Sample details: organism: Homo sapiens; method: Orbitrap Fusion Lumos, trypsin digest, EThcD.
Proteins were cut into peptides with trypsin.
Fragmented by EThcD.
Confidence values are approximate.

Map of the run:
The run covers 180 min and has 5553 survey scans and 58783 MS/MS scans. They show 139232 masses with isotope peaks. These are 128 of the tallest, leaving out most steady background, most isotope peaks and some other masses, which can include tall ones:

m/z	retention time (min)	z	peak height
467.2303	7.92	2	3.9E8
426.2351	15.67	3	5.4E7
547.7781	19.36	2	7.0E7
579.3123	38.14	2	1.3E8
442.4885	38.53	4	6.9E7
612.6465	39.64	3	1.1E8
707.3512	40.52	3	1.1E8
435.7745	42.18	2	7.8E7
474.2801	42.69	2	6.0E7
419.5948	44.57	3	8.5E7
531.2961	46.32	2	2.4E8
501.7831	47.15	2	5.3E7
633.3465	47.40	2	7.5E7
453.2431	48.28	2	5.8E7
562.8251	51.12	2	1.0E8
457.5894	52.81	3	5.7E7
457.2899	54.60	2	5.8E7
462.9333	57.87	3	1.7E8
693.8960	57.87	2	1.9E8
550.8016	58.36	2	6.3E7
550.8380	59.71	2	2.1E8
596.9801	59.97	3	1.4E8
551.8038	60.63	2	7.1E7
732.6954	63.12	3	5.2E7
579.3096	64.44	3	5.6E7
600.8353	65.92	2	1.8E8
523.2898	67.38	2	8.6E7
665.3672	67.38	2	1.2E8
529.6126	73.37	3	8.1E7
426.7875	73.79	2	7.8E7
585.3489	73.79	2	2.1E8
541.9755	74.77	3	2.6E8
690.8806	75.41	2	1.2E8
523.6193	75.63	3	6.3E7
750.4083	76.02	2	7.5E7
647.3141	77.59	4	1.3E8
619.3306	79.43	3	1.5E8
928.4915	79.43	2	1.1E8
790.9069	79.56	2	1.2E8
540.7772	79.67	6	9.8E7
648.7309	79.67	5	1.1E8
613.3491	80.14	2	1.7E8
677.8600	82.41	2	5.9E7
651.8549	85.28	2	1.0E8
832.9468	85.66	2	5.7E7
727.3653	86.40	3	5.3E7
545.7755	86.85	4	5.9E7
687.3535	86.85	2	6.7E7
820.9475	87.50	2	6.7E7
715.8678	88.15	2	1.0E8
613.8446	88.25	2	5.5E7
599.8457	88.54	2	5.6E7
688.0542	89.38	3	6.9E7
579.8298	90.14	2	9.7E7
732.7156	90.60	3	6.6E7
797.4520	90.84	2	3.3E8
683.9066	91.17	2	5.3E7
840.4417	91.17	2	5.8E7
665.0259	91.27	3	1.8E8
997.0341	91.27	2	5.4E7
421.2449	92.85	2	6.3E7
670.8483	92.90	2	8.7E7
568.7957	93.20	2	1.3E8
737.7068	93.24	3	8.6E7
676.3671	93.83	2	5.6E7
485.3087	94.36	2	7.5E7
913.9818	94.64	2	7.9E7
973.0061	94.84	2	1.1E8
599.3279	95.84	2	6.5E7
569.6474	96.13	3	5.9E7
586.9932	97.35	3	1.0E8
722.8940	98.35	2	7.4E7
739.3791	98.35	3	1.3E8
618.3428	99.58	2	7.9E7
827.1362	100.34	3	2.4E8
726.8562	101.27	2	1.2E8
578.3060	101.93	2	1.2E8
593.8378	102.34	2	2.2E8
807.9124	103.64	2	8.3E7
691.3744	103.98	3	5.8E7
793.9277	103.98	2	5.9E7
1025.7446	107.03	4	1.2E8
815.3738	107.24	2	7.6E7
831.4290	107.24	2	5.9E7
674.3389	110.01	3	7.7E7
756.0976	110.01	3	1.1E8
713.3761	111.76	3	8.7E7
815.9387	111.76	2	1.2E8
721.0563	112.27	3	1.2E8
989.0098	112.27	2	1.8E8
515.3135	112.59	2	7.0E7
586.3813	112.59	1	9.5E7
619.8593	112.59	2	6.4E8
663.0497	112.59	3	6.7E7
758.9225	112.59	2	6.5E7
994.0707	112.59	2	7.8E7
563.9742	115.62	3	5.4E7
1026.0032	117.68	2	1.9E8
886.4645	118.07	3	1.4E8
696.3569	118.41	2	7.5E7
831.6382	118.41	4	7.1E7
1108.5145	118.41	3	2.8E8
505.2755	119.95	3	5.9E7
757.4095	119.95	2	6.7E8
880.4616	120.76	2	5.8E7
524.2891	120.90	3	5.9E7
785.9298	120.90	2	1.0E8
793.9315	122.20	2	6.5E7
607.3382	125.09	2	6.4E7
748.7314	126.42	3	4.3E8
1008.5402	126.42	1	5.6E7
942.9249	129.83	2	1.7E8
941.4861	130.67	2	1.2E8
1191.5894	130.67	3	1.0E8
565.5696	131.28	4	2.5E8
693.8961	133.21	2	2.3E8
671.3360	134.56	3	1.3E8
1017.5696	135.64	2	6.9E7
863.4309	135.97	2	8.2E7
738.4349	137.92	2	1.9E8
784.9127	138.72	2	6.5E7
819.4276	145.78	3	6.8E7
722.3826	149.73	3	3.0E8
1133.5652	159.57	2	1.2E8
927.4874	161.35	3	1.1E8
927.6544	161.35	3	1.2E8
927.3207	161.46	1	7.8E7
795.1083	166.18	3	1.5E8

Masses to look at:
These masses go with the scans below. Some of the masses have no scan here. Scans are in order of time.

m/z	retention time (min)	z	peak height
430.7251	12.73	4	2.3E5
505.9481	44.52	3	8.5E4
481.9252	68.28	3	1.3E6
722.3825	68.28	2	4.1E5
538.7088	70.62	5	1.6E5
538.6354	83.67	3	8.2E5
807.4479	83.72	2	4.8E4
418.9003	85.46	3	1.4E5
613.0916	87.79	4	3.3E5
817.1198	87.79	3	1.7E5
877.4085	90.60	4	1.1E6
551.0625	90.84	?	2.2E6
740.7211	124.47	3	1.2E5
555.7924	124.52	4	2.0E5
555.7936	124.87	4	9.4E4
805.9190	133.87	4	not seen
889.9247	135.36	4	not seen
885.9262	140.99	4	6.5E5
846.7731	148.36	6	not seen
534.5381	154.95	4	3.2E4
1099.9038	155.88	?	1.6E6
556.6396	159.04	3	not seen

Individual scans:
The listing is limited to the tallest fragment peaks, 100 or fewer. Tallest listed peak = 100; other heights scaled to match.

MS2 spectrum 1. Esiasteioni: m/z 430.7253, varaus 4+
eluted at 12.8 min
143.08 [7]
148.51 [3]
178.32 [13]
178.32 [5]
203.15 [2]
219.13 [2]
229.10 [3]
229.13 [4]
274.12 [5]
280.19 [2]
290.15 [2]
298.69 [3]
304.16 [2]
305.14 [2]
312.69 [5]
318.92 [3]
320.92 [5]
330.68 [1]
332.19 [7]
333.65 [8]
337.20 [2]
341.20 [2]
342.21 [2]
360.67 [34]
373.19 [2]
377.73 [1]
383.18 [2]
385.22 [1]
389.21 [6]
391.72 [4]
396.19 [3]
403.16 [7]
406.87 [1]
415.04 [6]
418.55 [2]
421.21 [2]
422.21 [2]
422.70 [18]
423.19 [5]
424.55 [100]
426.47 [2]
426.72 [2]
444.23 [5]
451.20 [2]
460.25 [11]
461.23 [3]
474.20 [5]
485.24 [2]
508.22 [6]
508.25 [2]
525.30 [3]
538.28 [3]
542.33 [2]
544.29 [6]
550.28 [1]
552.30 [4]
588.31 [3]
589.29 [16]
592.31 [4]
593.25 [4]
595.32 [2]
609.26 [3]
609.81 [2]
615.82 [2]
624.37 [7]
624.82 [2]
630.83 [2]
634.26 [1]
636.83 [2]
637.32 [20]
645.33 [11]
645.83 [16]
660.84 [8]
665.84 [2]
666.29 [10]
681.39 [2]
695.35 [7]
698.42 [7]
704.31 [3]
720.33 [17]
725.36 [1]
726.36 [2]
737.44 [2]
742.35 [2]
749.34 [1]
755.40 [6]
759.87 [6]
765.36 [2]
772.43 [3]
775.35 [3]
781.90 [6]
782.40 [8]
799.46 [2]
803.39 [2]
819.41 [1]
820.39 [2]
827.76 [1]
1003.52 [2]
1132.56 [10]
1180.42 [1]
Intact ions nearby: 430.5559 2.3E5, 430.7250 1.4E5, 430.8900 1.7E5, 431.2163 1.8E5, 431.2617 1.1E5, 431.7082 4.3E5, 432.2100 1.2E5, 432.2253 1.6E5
Peptide: KGEESGHVQTLHEIR (45%); alternatively KGEESGHVQTLHELR (45%)
Leucine and isoleucine cannot be told apart here.
Assigned peaks (best match): 203.15 -> c2, 332.19 -> c3, 421.21 -> c8 2+, 426.47 -> prec-NH3 4+, 426.72 -> prec-NH3 4+ isotope, 461.23 -> c4, 485.24 -> c9 2+, 538.28 -> z4, 592.31 -> c11 2+, 595.32 -> y10 2+, 630.83 -> z11 2+, 660.84 -> c12 2+, 695.35 -> z12 2+, 725.36 -> c13 2+, 742.35 -> c7, 759.87 -> z13 2+, 781.90 -> c14 2+, 782.40 -> c14 2+ isotope
Probable co-eluting peptide: ADKPLVGTGM(+15.99)ER [z=3] - 304.16 -> y2, 451.20 -> y3, 508.22 -> y4, 525.30 -> b5, 609.26 -> y5, 624.37 -> b6, 666.29 -> y6, 681.39 -> b7, 765.36 -> y7

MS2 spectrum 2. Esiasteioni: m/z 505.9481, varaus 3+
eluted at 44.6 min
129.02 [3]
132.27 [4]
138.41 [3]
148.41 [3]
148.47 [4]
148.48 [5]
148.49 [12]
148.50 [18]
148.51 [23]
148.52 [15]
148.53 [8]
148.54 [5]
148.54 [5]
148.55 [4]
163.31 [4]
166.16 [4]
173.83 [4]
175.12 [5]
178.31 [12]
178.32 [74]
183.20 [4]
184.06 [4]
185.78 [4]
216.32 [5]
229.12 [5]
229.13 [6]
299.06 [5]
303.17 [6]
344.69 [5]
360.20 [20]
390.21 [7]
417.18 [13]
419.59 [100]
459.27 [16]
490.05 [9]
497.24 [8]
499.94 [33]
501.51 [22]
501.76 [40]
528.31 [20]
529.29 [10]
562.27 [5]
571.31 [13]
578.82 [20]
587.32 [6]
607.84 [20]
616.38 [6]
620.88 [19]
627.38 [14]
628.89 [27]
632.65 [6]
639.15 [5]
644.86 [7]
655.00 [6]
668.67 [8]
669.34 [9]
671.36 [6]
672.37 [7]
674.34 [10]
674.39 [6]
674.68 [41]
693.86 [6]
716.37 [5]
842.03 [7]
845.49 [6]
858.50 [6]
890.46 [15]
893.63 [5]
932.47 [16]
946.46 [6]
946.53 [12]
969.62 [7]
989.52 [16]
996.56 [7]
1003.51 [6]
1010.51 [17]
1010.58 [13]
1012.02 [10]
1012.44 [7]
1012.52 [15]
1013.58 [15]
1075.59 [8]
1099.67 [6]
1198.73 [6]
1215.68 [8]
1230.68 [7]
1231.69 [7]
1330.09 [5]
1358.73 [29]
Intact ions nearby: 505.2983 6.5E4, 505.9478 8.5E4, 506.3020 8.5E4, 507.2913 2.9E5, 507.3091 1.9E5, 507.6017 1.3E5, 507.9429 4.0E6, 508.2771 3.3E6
Peptide: LDGKPVFATQVGQR (99%)
Assigned peaks: 175.12 -> y1, 229.12 -> b2, 303.17 -> c3, 344.69 -> y6 2+, 360.20 -> y3, 459.27 -> y4, 499.94 -> prec-H2O 3+, 528.31 -> c5, 529.29 -> b10 2+, 571.31 -> z5, 578.82 -> b11 2+, 587.32 -> y5, 607.84 -> z11 2+, 627.38 -> c6, 671.36 -> b13 2+, 693.86 -> z13 2+, 845.49 -> c8, 890.46 -> z8, 946.53 -> c9, 989.52 -> z9, 1215.68 -> z11+H, 1230.68 -> y11, 1231.69 -> y11 isotope, 1358.73 -> c13

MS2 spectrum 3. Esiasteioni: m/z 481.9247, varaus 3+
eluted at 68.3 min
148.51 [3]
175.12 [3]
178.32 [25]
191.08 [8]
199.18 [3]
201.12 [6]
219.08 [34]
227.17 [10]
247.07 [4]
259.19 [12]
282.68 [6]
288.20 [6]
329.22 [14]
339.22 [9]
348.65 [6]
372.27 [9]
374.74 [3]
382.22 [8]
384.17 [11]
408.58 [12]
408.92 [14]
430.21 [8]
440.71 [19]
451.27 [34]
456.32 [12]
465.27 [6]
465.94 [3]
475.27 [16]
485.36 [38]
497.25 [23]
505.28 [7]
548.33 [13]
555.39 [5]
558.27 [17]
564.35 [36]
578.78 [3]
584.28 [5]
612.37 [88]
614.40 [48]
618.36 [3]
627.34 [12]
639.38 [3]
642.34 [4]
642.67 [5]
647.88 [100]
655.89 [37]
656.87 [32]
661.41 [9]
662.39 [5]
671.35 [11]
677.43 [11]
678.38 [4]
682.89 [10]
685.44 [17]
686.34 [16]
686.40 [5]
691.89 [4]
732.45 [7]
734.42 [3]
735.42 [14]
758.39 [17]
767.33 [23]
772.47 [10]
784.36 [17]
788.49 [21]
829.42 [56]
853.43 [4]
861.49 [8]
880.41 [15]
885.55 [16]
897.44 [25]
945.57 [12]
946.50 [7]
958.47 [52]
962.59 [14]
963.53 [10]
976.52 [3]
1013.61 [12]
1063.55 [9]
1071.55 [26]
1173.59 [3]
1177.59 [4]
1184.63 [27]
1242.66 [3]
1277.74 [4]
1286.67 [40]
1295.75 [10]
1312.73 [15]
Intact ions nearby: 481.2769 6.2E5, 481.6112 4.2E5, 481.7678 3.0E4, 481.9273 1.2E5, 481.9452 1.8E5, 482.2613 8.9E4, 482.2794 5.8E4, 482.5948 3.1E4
Peptide: HLNSDEALLYIR (90%); alternatively HLNSDEALLYLR (10%)
Leucine and isoleucine cannot be told apart here.
Assigned peaks (best match): 175.12 -> y1, 282.68 -> y4 2+, 288.20 -> y2, 339.22 -> y5 2+, 348.65 -> b6 2+, 374.74 -> y6 2+, 382.22 -> c3, 384.17 -> b7 2+, 440.71 -> b8 2+, 451.27 -> y3, 497.25 -> b9 2+, 548.33 -> z4, 564.35 -> y4, 578.78 -> b10 2+, 584.28 -> c5, 661.41 -> z5, 677.43 -> y5, 732.45 -> z6, 767.33 -> b7, 784.36 -> c7, 861.49 -> z7, 880.41 -> b8, 897.44 -> c8, 976.52 -> z8, 1063.55 -> z9, 1173.59 -> c10, 1177.59 -> z10, 1286.67 -> c11

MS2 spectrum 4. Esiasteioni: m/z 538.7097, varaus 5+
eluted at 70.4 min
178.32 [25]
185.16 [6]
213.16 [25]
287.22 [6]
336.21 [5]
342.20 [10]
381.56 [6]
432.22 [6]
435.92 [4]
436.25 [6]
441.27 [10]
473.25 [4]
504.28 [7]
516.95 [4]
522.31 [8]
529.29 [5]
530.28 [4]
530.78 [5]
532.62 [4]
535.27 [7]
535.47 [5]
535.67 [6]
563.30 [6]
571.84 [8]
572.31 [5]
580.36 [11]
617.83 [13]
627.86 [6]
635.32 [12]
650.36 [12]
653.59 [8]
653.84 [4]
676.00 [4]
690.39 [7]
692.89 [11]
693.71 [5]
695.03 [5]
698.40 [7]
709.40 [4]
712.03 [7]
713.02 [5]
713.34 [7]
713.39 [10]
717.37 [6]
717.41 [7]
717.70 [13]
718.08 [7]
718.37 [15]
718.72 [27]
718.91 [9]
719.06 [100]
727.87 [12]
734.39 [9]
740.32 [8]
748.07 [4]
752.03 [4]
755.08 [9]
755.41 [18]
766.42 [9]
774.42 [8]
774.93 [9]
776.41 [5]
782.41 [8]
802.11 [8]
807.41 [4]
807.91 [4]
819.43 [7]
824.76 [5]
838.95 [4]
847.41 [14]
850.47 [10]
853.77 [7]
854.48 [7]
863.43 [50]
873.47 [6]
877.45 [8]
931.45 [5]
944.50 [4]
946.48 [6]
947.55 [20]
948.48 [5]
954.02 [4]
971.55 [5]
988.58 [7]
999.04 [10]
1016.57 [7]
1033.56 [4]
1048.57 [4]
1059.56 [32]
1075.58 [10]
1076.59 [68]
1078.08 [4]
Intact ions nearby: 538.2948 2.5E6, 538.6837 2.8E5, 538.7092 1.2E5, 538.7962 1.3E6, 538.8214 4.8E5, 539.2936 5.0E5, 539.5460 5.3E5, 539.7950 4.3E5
Peptide: LRHAANIPAVVYGGNKPAESVTILAK (80%)
Assigned peaks: 287.22 -> c2, 381.56 -> b11 3+, 435.92 -> b12 3+, 436.25 -> b12 3+ isotope, 522.31 -> b10 2+, 571.84 -> b11 2+, 580.36 -> c11 2+, 627.86 -> z12 2+, 692.89 -> y14 2+, 718.91 -> c14 2+, 755.08 -> c22 3+, 755.41 -> c22 3+ isotope, 766.42 -> z15 2+, 774.42 -> y15 2+, 774.93 -> y15 2+ isotope, 802.11 -> z24 3+
Probable co-eluting peptide: LVEVMDTLR [z=2] - 213.16 -> b2, 342.20 -> b3, 441.27 -> b4, 504.28 -> y4, 572.31 -> b5, 635.32 -> y5, 734.39 -> y6, 863.43 -> y7

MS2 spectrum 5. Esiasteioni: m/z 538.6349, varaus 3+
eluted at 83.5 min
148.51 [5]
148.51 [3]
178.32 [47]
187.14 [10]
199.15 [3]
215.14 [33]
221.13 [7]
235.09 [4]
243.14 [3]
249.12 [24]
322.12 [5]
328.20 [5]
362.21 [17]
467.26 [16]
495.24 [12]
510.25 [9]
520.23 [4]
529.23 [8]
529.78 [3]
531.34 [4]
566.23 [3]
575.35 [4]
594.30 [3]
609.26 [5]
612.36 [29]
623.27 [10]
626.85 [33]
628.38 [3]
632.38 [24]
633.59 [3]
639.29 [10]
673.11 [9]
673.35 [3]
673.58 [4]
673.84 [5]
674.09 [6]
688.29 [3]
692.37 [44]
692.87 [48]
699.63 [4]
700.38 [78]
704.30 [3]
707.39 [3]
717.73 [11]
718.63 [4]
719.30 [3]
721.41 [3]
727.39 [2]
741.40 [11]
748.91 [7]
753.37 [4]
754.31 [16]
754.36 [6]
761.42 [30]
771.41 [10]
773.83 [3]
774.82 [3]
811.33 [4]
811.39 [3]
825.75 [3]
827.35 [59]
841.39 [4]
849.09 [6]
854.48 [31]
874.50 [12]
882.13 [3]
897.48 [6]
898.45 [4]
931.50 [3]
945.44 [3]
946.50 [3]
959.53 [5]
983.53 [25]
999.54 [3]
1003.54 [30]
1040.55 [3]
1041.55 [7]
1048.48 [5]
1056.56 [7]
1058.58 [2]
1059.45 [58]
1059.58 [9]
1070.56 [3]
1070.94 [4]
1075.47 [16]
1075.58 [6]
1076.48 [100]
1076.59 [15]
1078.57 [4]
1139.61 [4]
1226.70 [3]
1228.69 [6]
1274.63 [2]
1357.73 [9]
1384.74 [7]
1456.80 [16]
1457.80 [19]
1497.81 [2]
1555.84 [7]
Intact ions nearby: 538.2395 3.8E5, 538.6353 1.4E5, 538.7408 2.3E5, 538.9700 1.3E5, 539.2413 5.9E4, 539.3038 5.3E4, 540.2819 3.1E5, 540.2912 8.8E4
Peptide: TLFPVGELEKPEVR (99%)
Assigned peaks: 187.14 -> a2, 215.14 -> b2, 362.21 -> b3, 467.26 -> y12 3+, 575.35 -> c5, 612.36 -> z5, 626.85 -> y11 2+, 628.38 -> y5, 632.38 -> c6, 692.37 -> z12 2+, 692.87 -> z12 2+ isotope, 700.38 -> y12 2+, 741.40 -> z6, 748.91 -> z13 2+, 761.42 -> c7, 854.48 -> z7, 874.50 -> c8, 983.53 -> z8, 999.54 -> y8, 1003.54 -> c9, 1040.55 -> z9, 1041.55 -> z9+H, 1056.56 -> y9, 1139.61 -> z10, 1228.69 -> c11, 1357.73 -> c12, 1384.74 -> z12+H, 1456.80 -> c13, 1457.80 -> c13 isotope
Probable co-eluting peptide: TFGMEGMFR [z=2] - 249.12 -> b2, 510.25 -> y4, 566.23 -> b5, 639.29 -> y5, 827.35 -> y7

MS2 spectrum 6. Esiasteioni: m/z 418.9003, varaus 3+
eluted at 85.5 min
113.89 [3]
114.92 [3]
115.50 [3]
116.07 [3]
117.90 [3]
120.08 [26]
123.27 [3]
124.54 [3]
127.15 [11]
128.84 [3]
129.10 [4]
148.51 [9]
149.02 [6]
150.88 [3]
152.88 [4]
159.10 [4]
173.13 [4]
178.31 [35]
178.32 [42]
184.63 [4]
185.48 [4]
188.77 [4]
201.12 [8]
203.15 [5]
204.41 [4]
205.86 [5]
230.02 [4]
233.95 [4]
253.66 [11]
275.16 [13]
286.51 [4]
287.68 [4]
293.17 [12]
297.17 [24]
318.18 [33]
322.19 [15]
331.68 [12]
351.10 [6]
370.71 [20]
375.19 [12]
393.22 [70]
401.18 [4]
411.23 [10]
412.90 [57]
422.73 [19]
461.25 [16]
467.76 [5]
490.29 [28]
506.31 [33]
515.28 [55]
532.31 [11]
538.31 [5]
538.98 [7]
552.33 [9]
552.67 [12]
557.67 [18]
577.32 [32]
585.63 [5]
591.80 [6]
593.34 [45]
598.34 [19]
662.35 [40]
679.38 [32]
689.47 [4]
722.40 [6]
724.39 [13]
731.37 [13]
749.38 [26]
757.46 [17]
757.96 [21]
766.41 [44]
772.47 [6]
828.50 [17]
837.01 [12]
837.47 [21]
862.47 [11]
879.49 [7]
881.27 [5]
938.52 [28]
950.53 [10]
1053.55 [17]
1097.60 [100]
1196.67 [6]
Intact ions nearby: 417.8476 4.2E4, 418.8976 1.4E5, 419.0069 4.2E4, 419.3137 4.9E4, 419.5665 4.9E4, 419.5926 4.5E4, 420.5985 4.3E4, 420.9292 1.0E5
Peptide: KGDTLFSIAFR (99%)
Assigned peaks: 120.08 -> imm(F), 159.10 -> z1, 173.13 -> int. SI-CO, 201.12 -> int. SI, 203.15 -> c2, 253.66 -> y4 2+, 297.17 -> y5 2+, 318.18 -> c3, 322.19 -> y2, 331.68 -> b6 2+, 370.71 -> y6 2+, 375.19 -> b7 2+, 393.22 -> y3, 412.90 -> prec-H2O 3+, 422.73 -> b8-H2O 2+, 490.29 -> z4, 506.31 -> y4, 515.28 -> b5, 532.31 -> c5, 577.32 -> z5, 593.34 -> y5, 662.35 -> b6, 679.38 -> c6, 722.40 -> y6-H2O, 724.39 -> z6, 731.37 -> b7-H2O, 749.38 -> b7, 766.41 -> c7, 837.47 -> z7, 862.47 -> b8, 879.49 -> c8, 938.52 -> z8, 950.53 -> c9, 1053.55 -> z9, 1097.60 -> c10

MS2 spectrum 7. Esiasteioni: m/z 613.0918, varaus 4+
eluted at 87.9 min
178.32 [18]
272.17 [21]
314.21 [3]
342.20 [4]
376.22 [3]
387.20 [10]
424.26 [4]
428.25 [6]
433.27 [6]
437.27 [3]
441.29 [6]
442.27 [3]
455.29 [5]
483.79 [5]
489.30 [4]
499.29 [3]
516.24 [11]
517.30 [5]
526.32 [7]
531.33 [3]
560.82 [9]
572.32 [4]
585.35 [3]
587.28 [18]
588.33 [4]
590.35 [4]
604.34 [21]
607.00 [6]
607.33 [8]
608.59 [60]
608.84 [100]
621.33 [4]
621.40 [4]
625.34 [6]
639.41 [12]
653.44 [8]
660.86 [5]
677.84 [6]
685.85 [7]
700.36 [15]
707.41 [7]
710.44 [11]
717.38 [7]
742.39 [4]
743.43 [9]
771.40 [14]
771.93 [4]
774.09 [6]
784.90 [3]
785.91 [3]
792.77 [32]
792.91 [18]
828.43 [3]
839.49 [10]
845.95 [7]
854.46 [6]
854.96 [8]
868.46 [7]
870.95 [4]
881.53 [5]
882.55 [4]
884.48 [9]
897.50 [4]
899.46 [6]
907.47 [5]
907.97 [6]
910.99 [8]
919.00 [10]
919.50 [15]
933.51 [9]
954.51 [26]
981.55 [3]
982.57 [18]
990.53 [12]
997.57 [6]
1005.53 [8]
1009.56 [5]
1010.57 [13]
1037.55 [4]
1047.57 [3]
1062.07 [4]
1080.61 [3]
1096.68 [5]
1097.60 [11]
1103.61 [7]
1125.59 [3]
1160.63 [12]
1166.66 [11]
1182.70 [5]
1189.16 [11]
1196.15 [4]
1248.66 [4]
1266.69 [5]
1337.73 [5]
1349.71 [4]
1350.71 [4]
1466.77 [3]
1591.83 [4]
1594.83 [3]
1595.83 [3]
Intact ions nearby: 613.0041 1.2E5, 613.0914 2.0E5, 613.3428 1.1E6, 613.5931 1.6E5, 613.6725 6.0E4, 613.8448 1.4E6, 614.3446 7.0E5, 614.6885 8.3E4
Peptide: GRPILVGTATIETSEHVSNLLNK (99%)
Assigned peaks: 428.25 -> int. SNLL, 433.27 -> b9 2+, 441.29 -> c4, 483.79 -> b10 2+, 531.33 -> b11-H2O 2+, 585.35 -> z5, 608.59 -> prec-H2O 4+, 608.84 -> prec-NH3 4+, 621.33 -> y11 2+, 653.44 -> c6, 677.84 -> z12 2+, 685.85 -> y12 2+, 707.41 -> c14 2+, 742.39 -> y13 2+, 771.93 -> c15 2+, 774.09 -> c22 3+, 784.90 -> z14 2+, 792.77 -> z22 3+, 792.91 -> y14 2+, 828.43 -> y15 2+, 870.95 -> z16 2+, 882.55 -> c9, 899.46 -> z17 2+, 907.47 -> y17 2+, 907.97 -> y17 2+ isotope, 933.51 -> c18 2+, 990.53 -> c19 2+, 1005.53 -> z19 2+, 1037.55 -> z9, 1062.07 -> z20 2+, 1096.68 -> c11, 1103.61 -> c21 2+, 1125.59 -> z10+H, 1160.63 -> c22 2+
Probable co-eluting peptide: EVLLALAEDPR [z=2] - 272.17 -> y2, 342.20 -> b3, 387.20 -> y3, 455.29 -> b4, 516.24 -> y4, 526.32 -> b5, 587.28 -> y5, 639.41 -> b6, 700.36 -> y6, 710.44 -> b7, 771.40 -> y7, 839.49 -> b8, 884.48 -> y8, 954.51 -> b9, 997.57 -> y9

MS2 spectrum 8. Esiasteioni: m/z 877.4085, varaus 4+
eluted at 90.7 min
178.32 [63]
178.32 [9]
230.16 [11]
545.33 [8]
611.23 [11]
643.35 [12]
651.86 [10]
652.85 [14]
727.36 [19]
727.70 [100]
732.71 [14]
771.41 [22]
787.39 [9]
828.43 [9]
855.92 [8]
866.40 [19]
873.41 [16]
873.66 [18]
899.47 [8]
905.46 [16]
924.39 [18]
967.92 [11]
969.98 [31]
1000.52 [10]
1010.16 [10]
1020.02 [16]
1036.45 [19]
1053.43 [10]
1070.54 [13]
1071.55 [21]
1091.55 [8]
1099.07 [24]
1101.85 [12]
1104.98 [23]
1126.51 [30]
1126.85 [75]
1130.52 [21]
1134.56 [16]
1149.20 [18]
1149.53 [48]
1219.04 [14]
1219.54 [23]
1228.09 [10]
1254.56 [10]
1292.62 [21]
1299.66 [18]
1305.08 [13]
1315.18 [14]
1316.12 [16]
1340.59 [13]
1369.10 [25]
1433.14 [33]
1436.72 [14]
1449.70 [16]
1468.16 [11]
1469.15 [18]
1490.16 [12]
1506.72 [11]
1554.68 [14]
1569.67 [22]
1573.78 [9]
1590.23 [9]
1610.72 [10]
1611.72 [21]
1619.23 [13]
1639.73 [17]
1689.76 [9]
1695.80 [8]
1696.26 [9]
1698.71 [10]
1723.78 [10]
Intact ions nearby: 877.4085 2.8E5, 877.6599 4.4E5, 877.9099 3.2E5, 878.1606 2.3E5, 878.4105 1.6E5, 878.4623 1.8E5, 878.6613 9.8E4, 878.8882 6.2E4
Peptide: TAM(+15.99)C(+57.02)NALEEMGQTVEVHHHEVATAGQNEIGVK (99%)
Assigned peaks: 230.16 -> z2, 545.33 -> y5, 611.23 -> c5, 643.35 -> z6, 771.41 -> z7, 787.39 -> z15 2+, 828.43 -> z8, 855.92 -> z16 2+, 899.47 -> z9, 905.46 -> z17 2+, 924.39 -> c8, 967.92 -> c17 2+, 969.98 -> z18 2+, 1000.52 -> z10, 1036.45 -> c18 2+, 1053.43 -> c9, 1070.54 -> y11-NH3, 1071.55 -> z11, 1104.98 -> c19 2+, 1126.51 -> c31 3+, 1126.85 -> c31 3+ isotope, 1130.52 -> z31 3+, 1219.04 -> c21 2+, 1219.54 -> c21 2+ isotope, 1228.09 -> z23 2+, 1254.56 -> c22 2+, 1292.62 -> z24 2+, 1299.66 -> z13, 1305.08 -> c23 2+, 1340.59 -> c24 2+, 1369.10 -> c25 2+, 1433.14 -> c26 2+, 1436.72 -> z14, 1490.16 -> c27 2+, 1554.68 -> c28 2+, 1569.67 -> c14, 1573.78 -> z15, 1639.73 -> c30 2+, 1698.71 -> c15

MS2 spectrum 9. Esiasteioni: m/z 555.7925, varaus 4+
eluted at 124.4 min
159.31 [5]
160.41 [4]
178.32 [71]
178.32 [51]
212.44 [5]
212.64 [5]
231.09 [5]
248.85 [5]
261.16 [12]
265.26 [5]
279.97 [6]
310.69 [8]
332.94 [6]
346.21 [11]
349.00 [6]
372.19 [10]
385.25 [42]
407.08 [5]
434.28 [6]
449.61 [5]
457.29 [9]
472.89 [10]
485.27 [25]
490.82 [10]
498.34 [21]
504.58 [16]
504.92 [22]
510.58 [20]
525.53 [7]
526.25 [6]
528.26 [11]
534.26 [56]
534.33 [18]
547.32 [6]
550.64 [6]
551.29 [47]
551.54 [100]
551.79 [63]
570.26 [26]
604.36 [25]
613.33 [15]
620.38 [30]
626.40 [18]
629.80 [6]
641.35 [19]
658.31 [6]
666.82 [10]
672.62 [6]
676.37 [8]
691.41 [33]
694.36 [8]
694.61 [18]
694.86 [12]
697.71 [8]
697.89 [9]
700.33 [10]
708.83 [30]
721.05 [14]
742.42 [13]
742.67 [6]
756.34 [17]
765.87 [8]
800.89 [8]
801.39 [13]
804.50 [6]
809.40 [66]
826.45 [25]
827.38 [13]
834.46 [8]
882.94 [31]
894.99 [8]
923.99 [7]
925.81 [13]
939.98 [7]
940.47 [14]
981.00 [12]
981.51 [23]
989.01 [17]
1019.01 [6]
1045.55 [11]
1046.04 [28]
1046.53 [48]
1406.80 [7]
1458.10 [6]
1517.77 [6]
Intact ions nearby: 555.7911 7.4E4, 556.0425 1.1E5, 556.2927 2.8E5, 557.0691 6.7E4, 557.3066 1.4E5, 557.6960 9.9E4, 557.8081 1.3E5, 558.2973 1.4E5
Peptide: DKDGHWALAYTGTIAFIVNK (99%)
Assigned peaks: 261.16 -> y2, 310.69 -> y5 2+, 346.21 -> y6 2+, 457.29 -> z4, 472.89 -> b13 3+, 510.58 -> b14 3+, 534.26 -> b15 3+, 551.29 -> prec-H2O 4+, 551.54 -> prec-NH3 4+, 551.79 -> prec-NH3 4+ isotope, 570.26 -> c5, 604.36 -> z5, 620.38 -> y5, 629.80 -> b11 2+, 641.35 -> z12 2+, 658.31 -> b12 2+, 666.82 -> c12 2+, 691.41 -> y6, 697.89 -> z13 2+, 708.83 -> b13 2+, 756.34 -> c6, 800.89 -> b15 2+, 801.39 -> b15 2+ isotope, 804.50 -> y7, 809.40 -> c15 2+, 826.45 -> z15 2+, 827.38 -> c7, 834.46 -> y15 2+, 882.94 -> c16 2+, 894.99 -> z16 2+, 940.47 -> c8, 981.00 -> z18 2+, 981.51 -> z18 2+ isotope, 989.01 -> y18 2+, 1046.04 -> c19 2+, 1046.53 -> c19 2+ isotope

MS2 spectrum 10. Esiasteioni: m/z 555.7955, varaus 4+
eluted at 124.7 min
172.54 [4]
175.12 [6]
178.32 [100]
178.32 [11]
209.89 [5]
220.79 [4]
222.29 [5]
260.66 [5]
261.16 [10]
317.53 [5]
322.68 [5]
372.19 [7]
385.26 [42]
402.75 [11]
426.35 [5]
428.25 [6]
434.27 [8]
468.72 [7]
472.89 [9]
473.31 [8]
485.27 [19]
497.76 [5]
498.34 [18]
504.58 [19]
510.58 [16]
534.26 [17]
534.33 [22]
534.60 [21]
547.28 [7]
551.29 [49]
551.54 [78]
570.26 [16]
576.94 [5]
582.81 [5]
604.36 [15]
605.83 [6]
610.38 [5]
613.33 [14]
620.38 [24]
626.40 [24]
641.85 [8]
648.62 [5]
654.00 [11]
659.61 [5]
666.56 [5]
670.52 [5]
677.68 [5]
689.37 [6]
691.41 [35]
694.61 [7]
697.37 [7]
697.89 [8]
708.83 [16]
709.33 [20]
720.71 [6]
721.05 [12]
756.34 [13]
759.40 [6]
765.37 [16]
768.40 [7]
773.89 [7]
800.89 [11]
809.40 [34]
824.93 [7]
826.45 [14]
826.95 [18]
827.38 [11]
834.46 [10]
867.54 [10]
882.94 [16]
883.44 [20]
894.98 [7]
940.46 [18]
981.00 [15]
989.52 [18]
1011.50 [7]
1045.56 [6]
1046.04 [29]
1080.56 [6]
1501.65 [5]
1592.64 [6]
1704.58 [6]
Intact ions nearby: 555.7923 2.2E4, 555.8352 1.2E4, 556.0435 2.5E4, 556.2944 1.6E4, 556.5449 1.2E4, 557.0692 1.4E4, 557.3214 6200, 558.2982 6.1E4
Same precursor as scan 9 and at about the same time. Shared peaks include scan 9's y5, y6, y15 2+, z5, z13 2+, z15 2+, z16 2+ and z18 2+.
Peptide: DKDGHWALAYTGTIAFIVNK (90%)
Assigned peaks: 261.16 -> y2, 402.75 -> y7 2+, 472.89 -> b13 3+, 473.31 -> y4, 510.58 -> b14 3+, 534.26 -> b15 3+, 534.60 -> b15 3+ isotope, 551.29 -> prec-H2O 4+, 551.54 -> prec-NH3 4+, 570.26 -> c5, 604.36 -> z5, 605.83 -> z11 2+, 620.38 -> y5, 654.00 -> b18 3+, 691.41 -> y6, 697.89 -> z13 2+, 708.83 -> b13 2+, 709.33 -> b13 2+ isotope, 756.34 -> c6, 765.37 -> b14 2+, 773.89 -> c14 2+, 800.89 -> b15 2+, 809.40 -> c15 2+, 826.45 -> z15 2+, 826.95 -> z15 2+ isotope, 827.38 -> c7, 834.46 -> y15 2+, 882.94 -> c16 2+, 883.44 -> c16 2+ isotope, 894.98 -> z16 2+, 940.46 -> c8, 981.00 -> z18 2+, 1011.50 -> c9, 1046.04 -> c19 2+

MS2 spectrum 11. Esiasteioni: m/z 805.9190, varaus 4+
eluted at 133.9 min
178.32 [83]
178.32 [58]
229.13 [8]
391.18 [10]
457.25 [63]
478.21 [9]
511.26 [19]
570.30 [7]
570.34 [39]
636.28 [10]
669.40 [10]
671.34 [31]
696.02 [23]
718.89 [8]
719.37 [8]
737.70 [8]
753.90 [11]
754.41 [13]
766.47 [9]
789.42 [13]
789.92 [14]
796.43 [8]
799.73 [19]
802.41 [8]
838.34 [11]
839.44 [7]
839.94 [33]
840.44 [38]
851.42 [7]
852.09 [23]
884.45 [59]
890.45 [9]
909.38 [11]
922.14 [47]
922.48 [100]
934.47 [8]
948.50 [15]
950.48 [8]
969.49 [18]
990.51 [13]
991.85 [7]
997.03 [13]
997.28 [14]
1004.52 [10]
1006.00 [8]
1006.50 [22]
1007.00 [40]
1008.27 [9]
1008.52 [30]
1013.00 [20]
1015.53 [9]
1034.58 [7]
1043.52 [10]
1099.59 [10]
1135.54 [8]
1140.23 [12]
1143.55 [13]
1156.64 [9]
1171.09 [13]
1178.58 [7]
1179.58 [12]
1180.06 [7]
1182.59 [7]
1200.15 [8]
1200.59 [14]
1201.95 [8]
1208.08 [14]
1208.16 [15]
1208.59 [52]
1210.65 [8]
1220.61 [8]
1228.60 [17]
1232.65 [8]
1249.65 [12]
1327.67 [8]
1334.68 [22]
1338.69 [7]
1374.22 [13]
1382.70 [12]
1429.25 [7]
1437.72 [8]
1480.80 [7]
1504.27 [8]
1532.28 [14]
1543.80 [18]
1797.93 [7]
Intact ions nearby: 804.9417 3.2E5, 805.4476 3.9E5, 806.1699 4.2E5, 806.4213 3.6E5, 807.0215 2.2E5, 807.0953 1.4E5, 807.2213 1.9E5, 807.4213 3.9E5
Peptide: LC(+57.02)ANVPSQHAIQTALGGYQSINDLVLPQGR (90%)
Assigned peaks: 229.13 -> y4 2+, 457.25 -> y4, 570.34 -> y5, 669.40 -> y6, 719.37 -> c13 2+, 766.47 -> z7, 839.94 -> c16 2+, 840.44 -> c16 2+ isotope, 851.42 -> b17-NH3 2+, 1015.53 -> y19 2+, 1099.59 -> z21 2+, 1171.09 -> c22 2+, 1228.60 -> c23 2+, 1334.68 -> c25 2+, 1382.70 -> b26 2+, 1437.72 -> c13, 1532.28 -> c29 2+, 1543.80 -> z14
Probable co-eluting peptide: LASHGLDLVDAMVIAADSSASDEK [z=3] - 391.18 -> y3, 478.21 -> y4, 636.28 -> y6, 838.34 -> y8, 909.38 -> y9

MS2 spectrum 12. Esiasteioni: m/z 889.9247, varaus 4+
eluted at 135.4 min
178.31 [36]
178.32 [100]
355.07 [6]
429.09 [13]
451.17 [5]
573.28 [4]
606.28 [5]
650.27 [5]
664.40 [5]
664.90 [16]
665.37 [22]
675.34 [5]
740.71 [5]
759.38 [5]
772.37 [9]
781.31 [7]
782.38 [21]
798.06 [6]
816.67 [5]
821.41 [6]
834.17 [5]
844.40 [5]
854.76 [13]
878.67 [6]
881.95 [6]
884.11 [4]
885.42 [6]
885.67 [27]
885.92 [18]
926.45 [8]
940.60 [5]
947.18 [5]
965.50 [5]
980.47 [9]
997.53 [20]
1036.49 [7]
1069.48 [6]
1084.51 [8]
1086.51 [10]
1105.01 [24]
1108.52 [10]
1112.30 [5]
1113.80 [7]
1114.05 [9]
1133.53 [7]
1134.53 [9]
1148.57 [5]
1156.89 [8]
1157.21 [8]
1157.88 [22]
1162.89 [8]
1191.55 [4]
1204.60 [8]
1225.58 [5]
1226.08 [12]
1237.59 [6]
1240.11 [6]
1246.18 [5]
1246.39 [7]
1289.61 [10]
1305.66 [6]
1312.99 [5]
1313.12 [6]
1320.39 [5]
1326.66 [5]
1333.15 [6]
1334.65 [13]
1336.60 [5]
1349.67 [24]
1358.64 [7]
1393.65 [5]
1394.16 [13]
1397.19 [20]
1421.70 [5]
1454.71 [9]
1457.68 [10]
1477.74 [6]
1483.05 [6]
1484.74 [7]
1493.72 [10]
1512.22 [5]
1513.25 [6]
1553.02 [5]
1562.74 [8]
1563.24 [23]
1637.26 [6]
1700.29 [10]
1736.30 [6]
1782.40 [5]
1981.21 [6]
Peptide: AAFEHAQAHQQLASWSAMLGLAAAVSQDDTM(+15.99)QR (99%)
Assigned peaks: 573.28 -> c5, 650.27 -> z5, 675.34 -> c12 2+, 772.37 -> c7, 781.31 -> y6, 821.41 -> b24 3+, 885.42 -> prec-H2O 4+, 885.67 -> prec-NH3 4+, 885.92 -> prec-NH3 4+ isotope, 926.45 -> c17 2+, 980.47 -> c9, 1036.49 -> b30 3+, 1069.48 -> z20 2+, 1084.51 -> z30 3+, 1105.01 -> z21 2+, 1108.52 -> c10, 1133.53 -> z31 3+, 1157.21 -> z32 3+, 1204.60 -> c23 2+, 1225.58 -> z23 2+, 1226.08 -> z23 2+ isotope, 1240.11 -> c24 2+, 1289.61 -> z24 2+, 1333.15 -> c26 2+, 1349.67 -> c12, 1393.65 -> z26 2+, 1394.16 -> z26 2+ isotope, 1397.19 -> c27 2+, 1454.71 -> c28 2+, 1457.68 -> z27 2+, 1512.22 -> c29 2+, 1562.74 -> c30 2+, 1563.24 -> c30 2+ isotope, 1700.29 -> c32 2+

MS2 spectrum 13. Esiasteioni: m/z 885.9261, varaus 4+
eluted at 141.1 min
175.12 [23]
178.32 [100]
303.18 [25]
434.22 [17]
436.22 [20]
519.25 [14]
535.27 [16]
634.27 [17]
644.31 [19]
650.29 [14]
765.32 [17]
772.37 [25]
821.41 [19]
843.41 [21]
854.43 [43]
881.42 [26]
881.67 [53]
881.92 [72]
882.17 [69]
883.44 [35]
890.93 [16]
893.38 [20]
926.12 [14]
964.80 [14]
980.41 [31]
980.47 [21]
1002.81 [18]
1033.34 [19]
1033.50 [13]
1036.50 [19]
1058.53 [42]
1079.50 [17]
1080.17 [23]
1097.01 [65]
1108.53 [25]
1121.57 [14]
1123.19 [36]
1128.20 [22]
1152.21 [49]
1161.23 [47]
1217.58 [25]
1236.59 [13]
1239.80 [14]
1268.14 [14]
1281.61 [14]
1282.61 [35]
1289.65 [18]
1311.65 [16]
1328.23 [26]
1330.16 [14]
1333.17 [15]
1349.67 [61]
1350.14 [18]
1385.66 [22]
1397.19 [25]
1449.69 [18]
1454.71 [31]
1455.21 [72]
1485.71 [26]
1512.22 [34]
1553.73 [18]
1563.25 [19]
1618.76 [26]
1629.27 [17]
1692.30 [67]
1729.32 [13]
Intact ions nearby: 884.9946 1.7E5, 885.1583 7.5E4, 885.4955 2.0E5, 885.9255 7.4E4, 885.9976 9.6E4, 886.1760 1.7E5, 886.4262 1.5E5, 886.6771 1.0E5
Relative to scan 12, the neutral mass is about 15.99 Da lighter. The peaks in common include that scan's c7, c9, c10, c12, c26 2+, c27 2+, c28 2+ and c29 2+. Moved by the same mass, divided by the ion's charge: that scan's c32 2+ to 1692.30, y6 to 765.32, z5 to 634.27, z21 2+ to 1097.01, z23 2+ to 1217.58.
Peptide: AAFEHAQAHQQLASWSAMLGLAAAVSQDDTMQR (99%)
Assigned peaks: 175.12 -> y1, 303.18 -> y2, 434.22 -> y3, 436.22 -> c4, 519.25 -> z4, 535.27 -> y4, 634.27 -> z5, 644.31 -> c6, 650.29 -> y5, 765.32 -> y6, 772.37 -> c7, 821.41 -> b24 3+, 843.41 -> c8, 854.43 -> b25 3+, 881.42 -> z17 2+, 881.67 -> prec-NH3 4+, 881.92 -> prec-NH3 4+ isotope, 882.17 -> prec-NH3 4+ 2nd isotope, 883.44 -> b26 3+, 890.93 -> c16 2+, 893.38 -> y7, 926.12 -> b27 3+, 980.41 -> y8, 980.47 -> c9, 1002.81 -> b29 3+, 1036.50 -> b30 3+, 1080.17 -> b31 3+, 1097.01 -> z21 2+, 1108.53 -> c10, 1128.20 -> z31 3+, 1217.58 -> z23 2+, 1236.59 -> c11, 1281.61 -> z24 2+, 1333.17 -> c26 2+, 1349.67 -> c12, 1350.14 -> z25 2+, 1385.66 -> z26 2+, 1397.19 -> c27 2+, 1449.69 -> z27 2+, 1454.71 -> c28 2+, 1455.21 -> c28 2+ isotope, 1512.22 -> c29 2+, 1553.73 -> z29 2+, 1692.30 -> c32 2+

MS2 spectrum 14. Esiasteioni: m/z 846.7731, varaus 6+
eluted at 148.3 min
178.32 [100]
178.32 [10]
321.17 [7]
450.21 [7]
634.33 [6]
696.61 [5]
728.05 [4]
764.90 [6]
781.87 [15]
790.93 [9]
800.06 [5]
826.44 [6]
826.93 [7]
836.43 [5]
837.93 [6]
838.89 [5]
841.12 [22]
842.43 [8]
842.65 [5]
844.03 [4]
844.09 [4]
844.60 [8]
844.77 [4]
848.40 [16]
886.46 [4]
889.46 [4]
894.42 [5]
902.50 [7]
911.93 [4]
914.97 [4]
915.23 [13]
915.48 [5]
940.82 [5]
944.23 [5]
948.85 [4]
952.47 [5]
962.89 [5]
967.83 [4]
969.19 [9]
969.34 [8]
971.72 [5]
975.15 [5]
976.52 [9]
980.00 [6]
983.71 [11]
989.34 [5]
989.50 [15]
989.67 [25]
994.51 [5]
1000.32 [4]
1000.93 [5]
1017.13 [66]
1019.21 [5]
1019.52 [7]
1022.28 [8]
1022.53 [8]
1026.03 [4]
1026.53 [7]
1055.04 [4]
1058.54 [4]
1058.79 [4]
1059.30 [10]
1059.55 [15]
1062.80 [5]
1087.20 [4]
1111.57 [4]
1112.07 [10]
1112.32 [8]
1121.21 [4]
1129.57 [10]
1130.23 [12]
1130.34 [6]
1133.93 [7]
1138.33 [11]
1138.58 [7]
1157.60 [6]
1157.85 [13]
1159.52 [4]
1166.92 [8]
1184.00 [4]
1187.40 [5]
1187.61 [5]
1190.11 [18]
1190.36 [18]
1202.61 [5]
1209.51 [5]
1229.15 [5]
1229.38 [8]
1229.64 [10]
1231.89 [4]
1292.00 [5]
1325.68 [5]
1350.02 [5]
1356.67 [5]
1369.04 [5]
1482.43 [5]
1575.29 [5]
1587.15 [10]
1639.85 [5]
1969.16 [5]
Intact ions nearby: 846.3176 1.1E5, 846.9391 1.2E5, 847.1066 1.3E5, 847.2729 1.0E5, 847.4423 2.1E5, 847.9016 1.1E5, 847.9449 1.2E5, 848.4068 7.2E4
Peptide: none found

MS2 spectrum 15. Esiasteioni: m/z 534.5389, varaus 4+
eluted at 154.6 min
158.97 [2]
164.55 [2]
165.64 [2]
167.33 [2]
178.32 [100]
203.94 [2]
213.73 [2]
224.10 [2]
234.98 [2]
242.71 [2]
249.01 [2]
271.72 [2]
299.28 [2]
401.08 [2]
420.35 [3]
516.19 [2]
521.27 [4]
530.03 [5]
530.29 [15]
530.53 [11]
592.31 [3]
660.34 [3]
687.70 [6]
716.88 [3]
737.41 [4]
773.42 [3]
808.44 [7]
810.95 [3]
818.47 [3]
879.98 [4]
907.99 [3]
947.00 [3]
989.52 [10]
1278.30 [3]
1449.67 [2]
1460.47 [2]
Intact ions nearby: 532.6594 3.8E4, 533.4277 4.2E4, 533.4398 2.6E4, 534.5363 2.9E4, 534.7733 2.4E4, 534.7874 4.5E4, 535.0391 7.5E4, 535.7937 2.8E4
Peptide: QVFEALLKDADILFHGYR (70%)
Assigned peaks: 521.27 -> c4, 530.03 -> prec-H2O 4+, 530.29 -> prec-NH3 4+, 530.53 -> prec-NH3 4+ isotope, 592.31 -> c5, 737.41 -> c13 2+, 808.44 -> z14 2+, 810.95 -> c14 2+, 818.47 -> c7, 907.99 -> c16 2+, 989.52 -> c17 2+

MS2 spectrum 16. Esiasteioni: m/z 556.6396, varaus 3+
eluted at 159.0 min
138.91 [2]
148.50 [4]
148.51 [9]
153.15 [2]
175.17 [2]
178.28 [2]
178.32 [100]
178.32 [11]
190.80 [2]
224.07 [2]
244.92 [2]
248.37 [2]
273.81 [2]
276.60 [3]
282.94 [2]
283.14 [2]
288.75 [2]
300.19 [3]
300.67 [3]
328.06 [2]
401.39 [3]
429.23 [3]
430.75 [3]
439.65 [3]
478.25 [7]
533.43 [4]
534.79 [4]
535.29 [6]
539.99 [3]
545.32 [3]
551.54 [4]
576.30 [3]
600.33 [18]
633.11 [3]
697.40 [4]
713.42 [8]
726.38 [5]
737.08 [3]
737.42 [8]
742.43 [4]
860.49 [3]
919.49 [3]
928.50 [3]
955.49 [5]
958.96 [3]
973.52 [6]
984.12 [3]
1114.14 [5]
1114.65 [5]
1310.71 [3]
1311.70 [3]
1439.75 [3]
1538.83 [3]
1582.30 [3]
Peptide: YFALVDVFLPQEVK (99%)
Assigned peaks: 283.14 -> a2, 300.67 -> y5 2+, 430.75 -> y7 2+, 600.33 -> y5, 697.40 -> z6, 713.42 -> y6, 726.38 -> c6, 860.49 -> y7, 955.49 -> b8, 1310.71 -> c11, 1439.75 -> c12, 1538.83 -> c13

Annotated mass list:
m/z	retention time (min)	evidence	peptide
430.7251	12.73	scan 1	KGEESGHVQTLHEIR (I or L uncertain)
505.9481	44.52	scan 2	LDGKPVFATQVGQR
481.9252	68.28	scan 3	HLNSDEALLYIR
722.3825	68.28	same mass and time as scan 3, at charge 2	HLNSDEALLYIR
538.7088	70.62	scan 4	LRHAANIPAVVYGGNKPAESVTILAK (uncertain)
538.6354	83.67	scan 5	TLFPVGELEKPEVR
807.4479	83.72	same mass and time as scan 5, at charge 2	TLFPVGELEKPEVR
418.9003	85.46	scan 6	KGDTLFSIAFR
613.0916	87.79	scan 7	GRPILVGTATIETSEHVSNLLNK
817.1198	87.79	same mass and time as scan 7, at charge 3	GRPILVGTATIETSEHVSNLLNK
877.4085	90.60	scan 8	TAM(+15.99)C(+57.02)NALEEMGQTVEVHHHEVATAGQNEIGVK
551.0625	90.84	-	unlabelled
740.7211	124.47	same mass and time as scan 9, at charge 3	DKDGHWALAYTGTIAFIVNK
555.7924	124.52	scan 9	DKDGHWALAYTGTIAFIVNK
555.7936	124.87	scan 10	DKDGHWALAYTGTIAFIVNK
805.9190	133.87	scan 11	LC(+57.02)ANVPSQHAIQTALGGYQSINDLVLPQGR
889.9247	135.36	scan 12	AAFEHAQAHQQLASWSAMLGLAAAVSQDDTM(+15.99)QR
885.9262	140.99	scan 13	AAFEHAQAHQQLASWSAMLGLAAAVSQDDTMQR
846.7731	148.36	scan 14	unlabelled
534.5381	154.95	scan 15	QVFEALLKDADILFHGYR (uncertain)
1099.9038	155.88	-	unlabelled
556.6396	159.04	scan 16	YFALVDVFLPQEVK